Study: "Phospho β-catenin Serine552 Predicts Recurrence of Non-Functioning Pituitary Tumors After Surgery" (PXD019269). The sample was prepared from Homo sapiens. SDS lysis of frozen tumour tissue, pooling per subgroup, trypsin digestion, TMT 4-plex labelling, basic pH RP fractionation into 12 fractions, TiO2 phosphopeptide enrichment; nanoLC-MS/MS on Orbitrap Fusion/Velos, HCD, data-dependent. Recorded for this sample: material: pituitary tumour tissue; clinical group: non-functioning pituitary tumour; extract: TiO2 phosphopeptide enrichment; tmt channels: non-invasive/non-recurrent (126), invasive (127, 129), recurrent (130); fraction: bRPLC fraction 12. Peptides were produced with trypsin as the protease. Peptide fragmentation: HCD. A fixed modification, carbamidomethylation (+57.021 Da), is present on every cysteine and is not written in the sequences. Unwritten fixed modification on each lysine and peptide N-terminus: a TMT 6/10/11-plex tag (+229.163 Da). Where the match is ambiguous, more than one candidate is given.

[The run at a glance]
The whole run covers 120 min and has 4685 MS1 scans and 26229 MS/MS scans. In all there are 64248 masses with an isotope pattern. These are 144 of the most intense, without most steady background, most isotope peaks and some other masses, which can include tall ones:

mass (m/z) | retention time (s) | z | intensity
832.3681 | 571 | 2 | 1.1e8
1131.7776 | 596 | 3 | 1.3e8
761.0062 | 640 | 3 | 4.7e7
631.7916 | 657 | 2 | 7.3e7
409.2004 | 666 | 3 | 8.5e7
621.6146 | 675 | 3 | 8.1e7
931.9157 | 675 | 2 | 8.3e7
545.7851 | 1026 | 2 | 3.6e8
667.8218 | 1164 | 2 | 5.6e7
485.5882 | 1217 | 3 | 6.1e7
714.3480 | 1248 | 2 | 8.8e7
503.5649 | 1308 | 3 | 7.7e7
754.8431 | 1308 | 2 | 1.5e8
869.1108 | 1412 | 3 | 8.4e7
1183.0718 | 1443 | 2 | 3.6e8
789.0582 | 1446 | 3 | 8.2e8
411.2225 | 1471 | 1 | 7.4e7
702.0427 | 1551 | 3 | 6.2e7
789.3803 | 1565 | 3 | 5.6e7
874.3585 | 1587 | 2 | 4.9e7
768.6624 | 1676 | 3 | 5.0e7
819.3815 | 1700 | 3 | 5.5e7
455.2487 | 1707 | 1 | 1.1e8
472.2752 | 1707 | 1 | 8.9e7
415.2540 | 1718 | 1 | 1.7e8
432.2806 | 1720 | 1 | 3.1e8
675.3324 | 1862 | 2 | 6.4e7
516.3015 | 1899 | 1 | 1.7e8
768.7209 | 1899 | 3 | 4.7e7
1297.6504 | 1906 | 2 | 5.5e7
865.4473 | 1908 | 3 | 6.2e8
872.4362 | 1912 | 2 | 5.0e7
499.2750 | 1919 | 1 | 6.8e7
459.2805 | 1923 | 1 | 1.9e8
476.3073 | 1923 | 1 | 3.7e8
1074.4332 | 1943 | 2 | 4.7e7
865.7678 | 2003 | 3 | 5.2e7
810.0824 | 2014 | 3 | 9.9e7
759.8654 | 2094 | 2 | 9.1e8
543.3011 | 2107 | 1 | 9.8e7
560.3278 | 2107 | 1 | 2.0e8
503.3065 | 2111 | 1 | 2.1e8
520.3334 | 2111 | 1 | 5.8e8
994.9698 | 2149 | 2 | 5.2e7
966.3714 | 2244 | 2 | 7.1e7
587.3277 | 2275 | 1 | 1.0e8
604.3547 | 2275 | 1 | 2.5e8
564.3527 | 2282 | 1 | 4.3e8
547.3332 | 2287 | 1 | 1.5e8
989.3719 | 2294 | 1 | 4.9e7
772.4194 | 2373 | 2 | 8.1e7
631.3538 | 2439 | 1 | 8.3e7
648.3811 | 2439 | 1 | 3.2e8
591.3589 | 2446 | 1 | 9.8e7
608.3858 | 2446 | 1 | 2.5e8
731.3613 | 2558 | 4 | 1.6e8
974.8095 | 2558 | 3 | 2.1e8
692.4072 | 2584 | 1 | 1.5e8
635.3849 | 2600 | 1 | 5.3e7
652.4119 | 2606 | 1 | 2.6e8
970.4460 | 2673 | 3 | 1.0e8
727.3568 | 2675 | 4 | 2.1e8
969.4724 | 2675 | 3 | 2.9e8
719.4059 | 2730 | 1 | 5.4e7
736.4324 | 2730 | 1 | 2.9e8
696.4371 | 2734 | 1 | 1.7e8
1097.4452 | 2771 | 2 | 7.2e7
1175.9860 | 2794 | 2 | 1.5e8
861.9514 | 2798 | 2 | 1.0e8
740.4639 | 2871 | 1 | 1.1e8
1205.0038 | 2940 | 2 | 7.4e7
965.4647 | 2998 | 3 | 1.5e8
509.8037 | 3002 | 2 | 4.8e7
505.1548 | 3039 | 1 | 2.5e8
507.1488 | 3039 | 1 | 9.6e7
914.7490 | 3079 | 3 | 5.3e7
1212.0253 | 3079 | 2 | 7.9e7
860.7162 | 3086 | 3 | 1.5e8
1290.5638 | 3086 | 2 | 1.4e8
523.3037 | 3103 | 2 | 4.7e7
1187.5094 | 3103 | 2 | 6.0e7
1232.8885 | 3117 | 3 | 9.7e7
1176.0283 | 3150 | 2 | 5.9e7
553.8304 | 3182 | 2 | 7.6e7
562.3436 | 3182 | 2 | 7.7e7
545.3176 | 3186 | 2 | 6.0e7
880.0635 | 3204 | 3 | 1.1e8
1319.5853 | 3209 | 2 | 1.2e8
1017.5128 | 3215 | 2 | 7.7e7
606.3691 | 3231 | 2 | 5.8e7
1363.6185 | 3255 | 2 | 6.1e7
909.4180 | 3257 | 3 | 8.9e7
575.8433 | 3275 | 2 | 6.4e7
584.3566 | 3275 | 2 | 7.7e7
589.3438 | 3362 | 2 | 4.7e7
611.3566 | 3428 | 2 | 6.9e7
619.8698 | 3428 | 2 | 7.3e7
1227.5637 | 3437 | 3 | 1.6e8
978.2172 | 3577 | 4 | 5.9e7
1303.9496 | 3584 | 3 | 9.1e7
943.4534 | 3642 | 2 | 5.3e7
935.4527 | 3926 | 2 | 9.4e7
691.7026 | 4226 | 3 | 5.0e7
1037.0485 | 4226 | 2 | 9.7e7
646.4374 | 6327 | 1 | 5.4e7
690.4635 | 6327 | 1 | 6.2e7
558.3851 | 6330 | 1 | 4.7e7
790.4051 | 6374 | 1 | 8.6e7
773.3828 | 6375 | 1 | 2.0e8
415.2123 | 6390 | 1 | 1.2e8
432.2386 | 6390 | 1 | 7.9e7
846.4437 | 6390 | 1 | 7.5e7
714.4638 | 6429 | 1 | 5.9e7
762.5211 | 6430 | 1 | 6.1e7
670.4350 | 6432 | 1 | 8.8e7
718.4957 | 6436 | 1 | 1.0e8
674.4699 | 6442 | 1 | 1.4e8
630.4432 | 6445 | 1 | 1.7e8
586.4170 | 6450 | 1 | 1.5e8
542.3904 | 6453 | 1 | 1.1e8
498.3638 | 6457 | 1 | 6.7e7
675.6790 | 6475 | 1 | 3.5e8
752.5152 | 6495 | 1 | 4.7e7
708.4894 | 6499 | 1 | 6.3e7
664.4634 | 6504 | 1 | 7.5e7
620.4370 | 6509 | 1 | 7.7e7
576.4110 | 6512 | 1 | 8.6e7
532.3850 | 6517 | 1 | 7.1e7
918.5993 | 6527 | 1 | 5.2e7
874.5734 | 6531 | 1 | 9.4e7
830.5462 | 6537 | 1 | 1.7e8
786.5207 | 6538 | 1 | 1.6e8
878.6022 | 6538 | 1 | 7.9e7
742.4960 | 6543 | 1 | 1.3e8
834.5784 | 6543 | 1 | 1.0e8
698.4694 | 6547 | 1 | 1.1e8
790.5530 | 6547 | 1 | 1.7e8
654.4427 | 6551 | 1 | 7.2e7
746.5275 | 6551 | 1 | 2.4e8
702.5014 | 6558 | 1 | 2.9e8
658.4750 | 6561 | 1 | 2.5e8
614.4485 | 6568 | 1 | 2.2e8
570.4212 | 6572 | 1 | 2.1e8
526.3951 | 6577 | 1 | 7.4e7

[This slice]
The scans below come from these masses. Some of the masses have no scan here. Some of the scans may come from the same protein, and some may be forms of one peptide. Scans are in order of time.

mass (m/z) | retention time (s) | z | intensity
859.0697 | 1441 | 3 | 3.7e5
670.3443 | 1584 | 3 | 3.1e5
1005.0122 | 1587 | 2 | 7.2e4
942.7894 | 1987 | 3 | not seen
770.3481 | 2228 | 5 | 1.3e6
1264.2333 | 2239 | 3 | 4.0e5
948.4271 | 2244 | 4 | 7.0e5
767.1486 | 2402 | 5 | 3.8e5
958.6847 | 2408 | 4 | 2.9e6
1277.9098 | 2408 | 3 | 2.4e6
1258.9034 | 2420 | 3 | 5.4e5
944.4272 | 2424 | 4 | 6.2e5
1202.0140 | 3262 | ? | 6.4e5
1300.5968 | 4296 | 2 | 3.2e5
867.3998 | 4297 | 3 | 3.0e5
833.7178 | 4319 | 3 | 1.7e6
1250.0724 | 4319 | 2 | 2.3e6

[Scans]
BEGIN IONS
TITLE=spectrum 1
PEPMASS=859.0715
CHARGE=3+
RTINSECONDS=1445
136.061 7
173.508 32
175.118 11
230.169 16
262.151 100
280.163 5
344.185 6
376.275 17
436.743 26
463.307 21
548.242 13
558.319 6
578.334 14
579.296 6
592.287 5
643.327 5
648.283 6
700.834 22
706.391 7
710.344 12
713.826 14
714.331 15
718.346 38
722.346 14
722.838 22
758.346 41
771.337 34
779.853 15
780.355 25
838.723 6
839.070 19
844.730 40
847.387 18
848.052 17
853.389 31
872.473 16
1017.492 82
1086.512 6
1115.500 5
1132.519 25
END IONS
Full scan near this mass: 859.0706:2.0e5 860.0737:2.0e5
What each peak is:
262.15 → y2
1017.49 → y10
718.35 → y7
1132.52 → y11
847.39 → y8
230.17 → intact tag
548.24 → y5
175.12 → y1
344.19 → b4 2+
558.32 → b3
1115.50 → y11-NH3
Suggested sequence: GRDEARGGGGGQDN[+0.9840]GLEGLGNDSR via the M+1 peak, 80%
Source protein: U1 small nuclear ribonucleoprotein 70 kDa (SNRNP70, P08621), if the peptide is right

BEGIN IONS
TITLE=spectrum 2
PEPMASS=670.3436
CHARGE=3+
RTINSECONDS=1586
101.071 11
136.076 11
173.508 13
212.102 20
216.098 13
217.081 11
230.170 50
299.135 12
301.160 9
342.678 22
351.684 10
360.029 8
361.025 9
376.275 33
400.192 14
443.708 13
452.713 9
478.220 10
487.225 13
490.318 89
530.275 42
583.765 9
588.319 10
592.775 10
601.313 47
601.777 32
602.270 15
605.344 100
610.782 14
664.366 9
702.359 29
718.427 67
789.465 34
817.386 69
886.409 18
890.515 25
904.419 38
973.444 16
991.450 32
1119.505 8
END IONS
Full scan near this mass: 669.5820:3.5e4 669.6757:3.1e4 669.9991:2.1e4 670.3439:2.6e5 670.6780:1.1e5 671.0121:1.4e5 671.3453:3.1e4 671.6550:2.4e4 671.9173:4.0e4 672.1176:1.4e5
What each peak is:
605.34 → y3
490.32 → y2
817.39 → b7
718.43 → y4
230.17 → intact tag
601.31 → b5
530.28 → b4
904.42 → b8
789.47 → y5
376.28 → y1
991.45 → b9
702.36 → b6
890.52 → y6
886.41 → b8-H2O
973.44 → b9-H2O
216.10 → int(SQ)
101.07 → Q immonium
217.08 → int(TD)
588.32 → y3-NH3
1119.51 → b10
Suggested sequence: AGGDATDSSQTALDNK, 99%
Source protein: CLIP-associating protein 2 (CLASP2, O75122)

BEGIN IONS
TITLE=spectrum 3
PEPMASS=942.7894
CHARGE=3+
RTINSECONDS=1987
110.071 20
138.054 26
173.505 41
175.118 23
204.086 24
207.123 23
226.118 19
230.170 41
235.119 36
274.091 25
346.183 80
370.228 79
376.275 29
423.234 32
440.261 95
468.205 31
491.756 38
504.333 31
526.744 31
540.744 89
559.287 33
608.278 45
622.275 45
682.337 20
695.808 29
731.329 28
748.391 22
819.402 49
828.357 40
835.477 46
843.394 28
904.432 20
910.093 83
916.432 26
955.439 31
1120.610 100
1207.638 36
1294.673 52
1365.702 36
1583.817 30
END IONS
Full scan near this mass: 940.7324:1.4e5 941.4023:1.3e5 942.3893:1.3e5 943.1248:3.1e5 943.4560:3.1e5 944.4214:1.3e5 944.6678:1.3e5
What each peak is:
1120.61 → y11
440.26 → y4
540.74 → b8 2+
370.23 → b2-H3PO4
1294.67 → y13
835.48 → y8
622.28 → b4
230.17 → intact tag
828.36 → b6-H2O
491.76 → b8-H3PO4 2+
1365.70 → y14
1207.64 → y12
235.12 → int(PH)
423.23 → y4-NH3
468.21 → b2
1583.82 → y16
695.81 → b10 2+
731.33 → b11 2+
175.12 → y1
207.12 → int(PH-CO)
748.39 → b6-H3PO4
110.07 → H immonium
682.34 → b11-H3PO4 2+
Suggested sequence: AS[+79.9663]PGHSPHYFAASSPTSPNALPPAR, 98%
Source protein: Nuclear pore membrane glycoprotein 210 (NUP210, Q8TEM1)

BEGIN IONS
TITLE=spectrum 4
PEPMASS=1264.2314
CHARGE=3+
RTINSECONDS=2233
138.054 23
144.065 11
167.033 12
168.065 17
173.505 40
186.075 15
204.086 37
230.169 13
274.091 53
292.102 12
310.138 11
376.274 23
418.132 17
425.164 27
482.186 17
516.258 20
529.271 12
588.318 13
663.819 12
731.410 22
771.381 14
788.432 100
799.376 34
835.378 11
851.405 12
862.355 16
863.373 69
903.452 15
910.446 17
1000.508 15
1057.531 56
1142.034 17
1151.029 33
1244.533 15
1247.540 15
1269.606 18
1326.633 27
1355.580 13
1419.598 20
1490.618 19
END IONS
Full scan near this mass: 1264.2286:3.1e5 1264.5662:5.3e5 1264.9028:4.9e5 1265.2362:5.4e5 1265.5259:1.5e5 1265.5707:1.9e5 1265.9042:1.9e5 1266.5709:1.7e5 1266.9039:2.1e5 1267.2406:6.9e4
What each peak is:
788.43 → y5
863.37 → b7
1057.53 → y8
799.38 → b7-CH4SO
1151.03 → y21 2+
425.16 → int(PPDD)
1326.63 → y11
376.27 → y1
731.41 → y4
516.26 → b4
1490.62 → b14
1269.61 → y10
1142.03 → y21-H2O 2+
910.45 → y16 2+
482.19 → int(PPDDG)
1247.54 → b11
903.45 → y6
1000.51 → y7
230.17 → intact tag
1355.58 → b13-CH4SO
529.27 → y8 2+
663.82 → y11 2+
835.38 → a7
310.14 → int(PPD)
Suggested sequence: GGGDM[+15.9949]AEPSEAGDAPPDDGPPGELGPDGPDGPEEK, 90%
Source protein: U1 small nuclear ribonucleoprotein 70 kDa (SNRNP70, P08621)

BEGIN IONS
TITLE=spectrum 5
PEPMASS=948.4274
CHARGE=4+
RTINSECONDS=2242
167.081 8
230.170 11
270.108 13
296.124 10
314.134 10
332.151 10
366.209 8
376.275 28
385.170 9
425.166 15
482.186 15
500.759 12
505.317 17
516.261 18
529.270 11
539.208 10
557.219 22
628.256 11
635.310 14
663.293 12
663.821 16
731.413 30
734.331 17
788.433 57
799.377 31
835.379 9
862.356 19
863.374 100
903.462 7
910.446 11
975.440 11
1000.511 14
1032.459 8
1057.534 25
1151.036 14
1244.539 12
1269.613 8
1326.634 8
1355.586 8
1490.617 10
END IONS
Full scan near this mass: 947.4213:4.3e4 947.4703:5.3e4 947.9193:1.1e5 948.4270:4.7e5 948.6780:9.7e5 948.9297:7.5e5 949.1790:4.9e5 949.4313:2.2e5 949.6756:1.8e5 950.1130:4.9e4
Same neutral mass as scan 4, at another charge and at about the same time. Recurring here: scan 4's y7, y8, y8 2+, y10, y11, y11 2+, y16 2+ and y21 2+.
What each peak is:
863.37 → b7
788.43 → y5
799.38 → b7-CH4SO
731.41 → y4
376.28 → y1
1057.53 → y8
557.22 → int(PSEAGD)
516.26 → b4
505.32 → y2
734.33 → b6
663.82 → y11 2+
425.17 → int(PPDD)
482.19 → int(PPDDG)
635.31 → y10 2+
1151.04 → y21 2+
1000.51 → y7
270.11 → int(DGP)
663.29 → b5
500.76 → y7 2+
529.27 → y8 2+
910.45 → y16 2+
230.17 → intact tag
1490.62 → b14
296.12 → int(EPS-H2O)
314.13 → int(EPS)
539.21 → int(PDGPDG)
835.38 → a7
385.17 → int(AEPS)
1269.61 → y10
1326.63 → y11
1355.59 → b13-CH4SO
366.21 → y4 2+
903.46 → y6
Suggested sequence: GGGDM[+15.9949]AEPSEAGDAPPDDGPPGELGPDGPDGPEEK, 90%
Source protein: U1 small nuclear ribonucleoprotein 70 kDa (SNRNP70, P08621)

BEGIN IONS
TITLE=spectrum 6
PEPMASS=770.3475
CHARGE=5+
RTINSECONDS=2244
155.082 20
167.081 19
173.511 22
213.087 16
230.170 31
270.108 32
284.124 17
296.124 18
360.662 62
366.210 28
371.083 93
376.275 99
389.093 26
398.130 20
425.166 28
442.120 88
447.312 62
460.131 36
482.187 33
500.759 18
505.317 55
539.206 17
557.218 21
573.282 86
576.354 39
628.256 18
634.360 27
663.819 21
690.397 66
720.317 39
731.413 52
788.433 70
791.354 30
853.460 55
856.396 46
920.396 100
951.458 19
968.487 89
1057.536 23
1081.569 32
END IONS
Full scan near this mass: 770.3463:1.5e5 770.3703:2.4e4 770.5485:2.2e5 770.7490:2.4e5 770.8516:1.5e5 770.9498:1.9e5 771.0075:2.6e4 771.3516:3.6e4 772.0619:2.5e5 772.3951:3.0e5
Against scan 5, the neutral mass is about 57.02 Da heavier. The peaks in common include scan 5's y1, y2, y4, y4 2+, y5, y7 2+, y8 and y11 2+. Shifted by that mass: scan 5's b4 to 573.28 (b5 here), b5 to 720.32 (b6 here), b6 to 791.35 (b7 here), b7 to 920.40 (b8 here).
What each peak is:
920.40 → b8
376.28 → y1
573.28 → b5
788.43 → y5
505.32 → y2
731.41 → y4
856.40 → b8-CH4SO
720.32 → b6
482.19 → int(PPDDG)
270.11 → int(DGP)
230.17 → intact tag
791.35 → b7
425.17 → int(PPDD)
366.21 → y4 2+
634.36 → y3
1057.54 → y8
557.22 → int(PSEAGD)
663.82 → y11 2+
500.76 → y7 2+
284.12 → int(DAP)
539.21 → int(PDGPDG)
Suggested sequence: GGGGDM[+15.9949]AEPSEAGDAPPDDGPPGELGPDGPDGPEEK, 90%
Source protein: U1 small nuclear ribonucleoprotein 70 kDa (SNRNP70, P08621)

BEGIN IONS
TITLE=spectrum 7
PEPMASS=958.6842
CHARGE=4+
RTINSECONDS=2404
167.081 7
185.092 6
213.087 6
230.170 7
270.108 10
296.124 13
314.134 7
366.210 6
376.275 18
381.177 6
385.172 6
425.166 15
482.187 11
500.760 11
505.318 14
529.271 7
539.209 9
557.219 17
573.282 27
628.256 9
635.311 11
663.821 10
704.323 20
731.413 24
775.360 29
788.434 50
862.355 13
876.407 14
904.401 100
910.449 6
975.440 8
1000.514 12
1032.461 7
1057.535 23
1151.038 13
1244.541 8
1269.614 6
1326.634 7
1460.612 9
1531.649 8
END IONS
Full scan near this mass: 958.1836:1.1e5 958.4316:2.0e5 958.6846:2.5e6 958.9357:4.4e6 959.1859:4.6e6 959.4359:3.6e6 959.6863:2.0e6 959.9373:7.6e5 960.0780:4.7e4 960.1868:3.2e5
Against scan 6, the neutral mass is about 15.99 Da lighter. Recurring here: that scan's y1, y2, y4, y4 2+, y5, y7 2+, y8 and y11 2+. Moved by the same mass: that scan's b6 to 704.32, b7 to 775.36, b8 to 904.40.
What each peak is:
904.40 → b8
788.43 → y5
775.36 → b7
573.28 → b5
731.41 → y4
1057.54 → y8
704.32 → b6
376.28 → y1
557.22 → int(PSEAGD)
425.17 → int(PPDD)
505.32 → y2
876.41 → a8
296.12 → int(EPS-H2O)
1151.04 → y21 2+
1000.51 → y7
482.19 → int(PPDDG)
500.76 → y7 2+
635.31 → y10 2+
663.82 → y11 2+
270.11 → int(DGP)
1460.61 → b14
539.21 → int(PDGPDG)
1531.65 → b15
529.27 → y8 2+
230.17 → intact tag
1326.63 → y11
314.13 → int(EPS)
167.08 → int(PS-H2O)
366.21 → y4 2+
381.18 → int(DAPP)
910.45 → y16 2+
185.09 → int(PS)
385.17 → int(AEPS)
213.09 → int(PD)
1269.61 → y10
Suggested sequence: GGGGDMAEPSEAGDAPPDDGPPGELGPDGPDGPEEK, 90%
Source protein: U1 small nuclear ribonucleoprotein 70 kDa (SNRNP70, P08621)

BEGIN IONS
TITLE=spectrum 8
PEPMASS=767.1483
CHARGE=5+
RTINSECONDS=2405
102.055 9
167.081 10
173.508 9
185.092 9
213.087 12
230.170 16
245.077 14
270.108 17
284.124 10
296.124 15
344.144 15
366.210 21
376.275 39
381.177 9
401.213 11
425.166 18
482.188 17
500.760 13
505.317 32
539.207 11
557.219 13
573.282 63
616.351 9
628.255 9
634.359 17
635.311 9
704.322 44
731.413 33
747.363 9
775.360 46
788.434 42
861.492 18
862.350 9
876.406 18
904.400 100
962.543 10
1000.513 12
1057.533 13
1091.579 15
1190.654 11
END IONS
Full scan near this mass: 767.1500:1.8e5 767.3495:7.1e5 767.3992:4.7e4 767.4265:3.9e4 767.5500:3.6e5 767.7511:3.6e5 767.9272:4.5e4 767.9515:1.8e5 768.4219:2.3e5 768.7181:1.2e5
Same neutral mass as scan 7, at another charge and at about the same time. Shared peaks include that scan's y2, y4, y4 2+, y5, y7, y7 2+, y8 and y10 2+.
What each peak is:
904.40 → b8
573.28 → b5
775.36 → b7
704.32 → b6
788.43 → y5
376.28 → y1
731.41 → y4
505.32 → y2
366.21 → y4 2+
876.41 → a8
425.17 → int(PPDD)
270.11 → int(DGP)
634.36 → y3
482.19 → int(PPDDG)
230.17 → intact tag
500.76 → y7 2+
1057.53 → y8
557.22 → int(PSEAGD)
1000.51 → y7
213.09 → int(PD)
539.21 → int(PDGPDG)
167.08 → int(PS-H2O)
284.12 → int(DAP)
381.18 → int(DAPP)
747.36 → a7
635.31 → y10 2+
185.09 → int(PS)
102.06 → E immonium
616.35 → y3-H2O
Suggested sequence: GGGGDMAEPSEAGDAPPDDGPPGELGPDGPDGPEEK, 90%
Source protein: U1 small nuclear ribonucleoprotein 70 kDa (SNRNP70, P08621)

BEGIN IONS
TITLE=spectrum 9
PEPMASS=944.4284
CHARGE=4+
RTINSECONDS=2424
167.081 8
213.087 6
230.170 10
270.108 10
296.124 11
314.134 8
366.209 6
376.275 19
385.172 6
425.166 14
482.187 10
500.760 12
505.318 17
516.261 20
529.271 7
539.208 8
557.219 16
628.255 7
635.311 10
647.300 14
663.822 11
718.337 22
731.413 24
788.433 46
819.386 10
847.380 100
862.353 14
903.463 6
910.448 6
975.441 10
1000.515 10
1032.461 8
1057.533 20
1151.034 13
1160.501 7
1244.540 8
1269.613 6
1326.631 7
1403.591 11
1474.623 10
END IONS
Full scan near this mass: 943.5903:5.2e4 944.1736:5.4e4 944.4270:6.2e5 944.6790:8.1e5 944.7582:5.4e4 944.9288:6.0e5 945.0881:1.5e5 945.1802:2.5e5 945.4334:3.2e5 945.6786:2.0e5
Against scan 4, the neutral mass is about 15.99 Da lighter. The peaks in common include scan 4's y7, y8, y8 2+, y10, y11, y11 2+, y16 2+ and y21 2+. Shifted by that mass: scan 4's b7 to 847.38, b14 to 1474.62.
What each peak is:
847.38 → b7
788.43 → y5
731.41 → y4
718.34 → b6
1057.53 → y8
516.26 → b4
376.28 → y1
505.32 → y2
557.22 → int(PSEAGD)
647.30 → b5
425.17 → int(PPDD)
1151.03 → y21 2+
500.76 → y7 2+
1403.59 → b13
296.12 → int(EPS-H2O)
663.82 → y11 2+
819.39 → a7
482.19 → int(PPDDG)
230.17 → intact tag
1474.62 → b14
270.11 → int(DGP)
635.31 → y10 2+
1000.52 → y7
314.13 → int(EPS)
539.21 → int(PDGPDG)
529.27 → y8 2+
1160.50 → b10
1326.63 → y11
910.45 → y16 2+
1269.61 → y10
213.09 → int(PD)
366.21 → y4 2+
903.46 → y6
385.17 → int(AEPS)
Suggested sequence: GGGDMAEPSEAGDAPPDDGPPGELGPDGPDGPEEK, 99%
Source protein: U1 small nuclear ribonucleoprotein 70 kDa (SNRNP70, P08621)

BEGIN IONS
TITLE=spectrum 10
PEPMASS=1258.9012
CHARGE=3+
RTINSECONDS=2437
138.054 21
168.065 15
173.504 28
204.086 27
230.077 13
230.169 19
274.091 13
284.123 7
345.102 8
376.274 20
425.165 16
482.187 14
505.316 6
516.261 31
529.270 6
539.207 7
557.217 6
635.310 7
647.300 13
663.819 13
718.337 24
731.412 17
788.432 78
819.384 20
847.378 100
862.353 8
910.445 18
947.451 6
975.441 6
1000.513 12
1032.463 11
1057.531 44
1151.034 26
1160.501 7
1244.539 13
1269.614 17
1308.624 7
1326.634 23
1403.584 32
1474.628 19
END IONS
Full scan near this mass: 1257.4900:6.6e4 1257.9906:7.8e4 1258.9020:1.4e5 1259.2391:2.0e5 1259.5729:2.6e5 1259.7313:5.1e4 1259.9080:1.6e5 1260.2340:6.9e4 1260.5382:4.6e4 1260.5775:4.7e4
The same neutral mass as scan 9, at another charge and at about the same time. The peaks in common include that scan's y8, y8 2+, y10, y10 2+, y11, y11 2+, y16 2+ and y21 2+.
What each peak is:
847.38 → b7
788.43 → y5
1057.53 → y8
1403.58 → b13
516.26 → b4
1151.03 → y21 2+
718.34 → b6
1326.63 → y11
819.38 → a7
376.27 → y1
1474.63 → b14
230.17 → intact tag
910.45 → y16 2+
1269.61 → y10
731.41 → y4
425.17 → int(PPDD)
482.19 → int(PPDDG)
647.30 → b5
663.82 → y11 2+
230.08 → int(GGD)
1000.51 → y7
635.31 → y10 2+
539.21 → int(PDGPDG)
1308.62 → y11-H2O
284.12 → int(DAP)
1160.50 → b10
557.22 → int(PSEAGD)
529.27 → y8 2+
505.32 → y2
Suggested sequence: GGGDMAEPSEAGDAPPDDGPPGELGPDGPDGPEEK, 90%
Source protein: U1 small nuclear ribonucleoprotein 70 kDa (SNRNP70, P08621)

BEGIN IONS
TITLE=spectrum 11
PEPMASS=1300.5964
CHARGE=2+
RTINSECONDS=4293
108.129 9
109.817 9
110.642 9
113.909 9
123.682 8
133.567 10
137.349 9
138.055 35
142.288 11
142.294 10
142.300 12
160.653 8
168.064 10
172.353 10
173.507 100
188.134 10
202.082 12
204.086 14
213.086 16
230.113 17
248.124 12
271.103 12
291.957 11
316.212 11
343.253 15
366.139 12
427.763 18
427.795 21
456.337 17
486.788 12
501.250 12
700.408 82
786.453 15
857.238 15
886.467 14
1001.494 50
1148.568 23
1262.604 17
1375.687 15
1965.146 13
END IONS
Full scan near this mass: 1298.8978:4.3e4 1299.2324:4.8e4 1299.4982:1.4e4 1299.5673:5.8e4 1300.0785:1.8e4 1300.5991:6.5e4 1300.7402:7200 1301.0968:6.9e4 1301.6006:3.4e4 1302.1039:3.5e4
What each peak is:
700.41 → b4
1001.49 → b7
1148.57 → b8
456.34 → b2
1262.60 → b9
230.11 → y2-H2O
1375.69 → b10
343.25 → b1
886.47 → b6
248.12 → y2
Suggested sequence: LLEDGEDFNLGDALDSSNSMQT, 90%
Source protein: Keratin, type I cytoskeletal 18 (KRT18, P05783) (or a close relative)

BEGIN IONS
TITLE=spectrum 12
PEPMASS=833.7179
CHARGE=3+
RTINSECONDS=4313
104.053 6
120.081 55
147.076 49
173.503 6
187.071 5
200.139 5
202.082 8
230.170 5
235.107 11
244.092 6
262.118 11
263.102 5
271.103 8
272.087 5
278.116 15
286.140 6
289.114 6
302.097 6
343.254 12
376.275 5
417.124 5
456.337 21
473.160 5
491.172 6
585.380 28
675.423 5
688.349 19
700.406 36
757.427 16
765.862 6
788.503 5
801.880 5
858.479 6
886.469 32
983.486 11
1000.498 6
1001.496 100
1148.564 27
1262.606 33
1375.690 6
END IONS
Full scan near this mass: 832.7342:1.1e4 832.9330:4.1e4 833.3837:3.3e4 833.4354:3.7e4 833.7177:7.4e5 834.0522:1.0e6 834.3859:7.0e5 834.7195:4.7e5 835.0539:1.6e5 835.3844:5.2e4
Relative to scan 11, this peptide measures about 101.05 Da lighter. Recurring here: that scan's b1, b2, b4, b6, b7, b8, b9 and b10. Moved by the same mass: scan 11's y2 to 147.08 (y1 here).
What each peak is:
1001.50 → b7
120.08 → F immonium
147.08 → y1
700.41 → b4
1262.61 → b9
886.47 → b6
585.38 → b3
1148.56 → b8
456.34 → b2
757.43 → b5
278.12 → y2
343.25 → b1
235.11 → int(DF-CO)
262.12 → int(FN)
983.49 → b7-H2O
202.08 → int(SN)
271.10 → int(SSN-H2O)
289.11 → int(SSN)
244.09 → int(GDA)
858.48 → a6
302.10 → int(EDG)
286.14 → int(LGD)
1375.69 → b10
104.05 → M immonium
230.17 → intact tag
263.10 → int(DF)
417.12 → int(DGED)
187.07 → int(GE)
Suggested sequence: LLEDGEDFNLGDALDSSNSMQ, 99%
Source protein: Keratin, type I cytoskeletal 18 (KRT18, P05783) (or a close relative)

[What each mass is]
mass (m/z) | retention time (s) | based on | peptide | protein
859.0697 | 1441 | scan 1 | GRDEARGGGGGQDN[+0.9840]GLEGLGNDSR via the M+1 peak (uncertain) | SNRNP70, if the peptide is right
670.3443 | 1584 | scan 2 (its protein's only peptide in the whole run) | AGGDATDSSQTALDNK | CLASP2 (rests on one peptide)
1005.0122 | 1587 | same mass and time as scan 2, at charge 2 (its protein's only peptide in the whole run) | AGGDATDSSQTALDNK | CLASP2 (rests on one peptide)
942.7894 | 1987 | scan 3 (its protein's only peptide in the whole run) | AS[+79.9663]PGHSPHYFAASSPTSPNALPPAR | NUP210 (rests on one peptide)
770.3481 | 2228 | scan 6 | GGGGDM[+15.9949]AEPSEAGDAPPDDGPPGELGPDGPDGPEEK | SNRNP70
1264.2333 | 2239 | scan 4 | GGGDM[+15.9949]AEPSEAGDAPPDDGPPGELGPDGPDGPEEK | SNRNP70
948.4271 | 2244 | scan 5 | GGGDM[+15.9949]AEPSEAGDAPPDDGPPGELGPDGPDGPEEK | SNRNP70
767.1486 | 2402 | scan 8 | GGGGDMAEPSEAGDAPPDDGPPGELGPDGPDGPEEK | SNRNP70
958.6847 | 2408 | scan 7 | GGGGDMAEPSEAGDAPPDDGPPGELGPDGPDGPEEK | SNRNP70
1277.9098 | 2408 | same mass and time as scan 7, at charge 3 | GGGGDMAEPSEAGDAPPDDGPPGELGPDGPDGPEEK | SNRNP70
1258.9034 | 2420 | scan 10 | GGGDMAEPSEAGDAPPDDGPPGELGPDGPDGPEEK | SNRNP70
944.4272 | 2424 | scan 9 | GGGDMAEPSEAGDAPPDDGPPGELGPDGPDGPEEK | SNRNP70
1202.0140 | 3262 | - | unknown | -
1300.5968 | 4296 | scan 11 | LLEDGEDFNLGDALDSSNSMQT | KRT18 (or a close relative)
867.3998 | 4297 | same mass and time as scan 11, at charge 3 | LLEDGEDFNLGDALDSSNSMQT | KRT18 (or a close relative)
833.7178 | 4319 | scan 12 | LLEDGEDFNLGDALDSSNSMQ | KRT18 (or a close relative)
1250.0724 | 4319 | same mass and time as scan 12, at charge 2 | LLEDGEDFNLGDALDSSNSMQ | KRT18 (or a close relative)

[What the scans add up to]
- Scans 4, 5, 6, 7, 8, 9 and 10: 2 peptides of U1 small nuclear ribonucleoprotein 70 kDa (SNRNP70, P08621). These scans cover residues 311-346 of its 437 residues. Scan 1 may belong here too.
- Scans 11 and 12: 2 peptides of Keratin, type I cytoskeletal 18 (KRT18, P05783). These scans cover residues 383-404 of its 430 residues.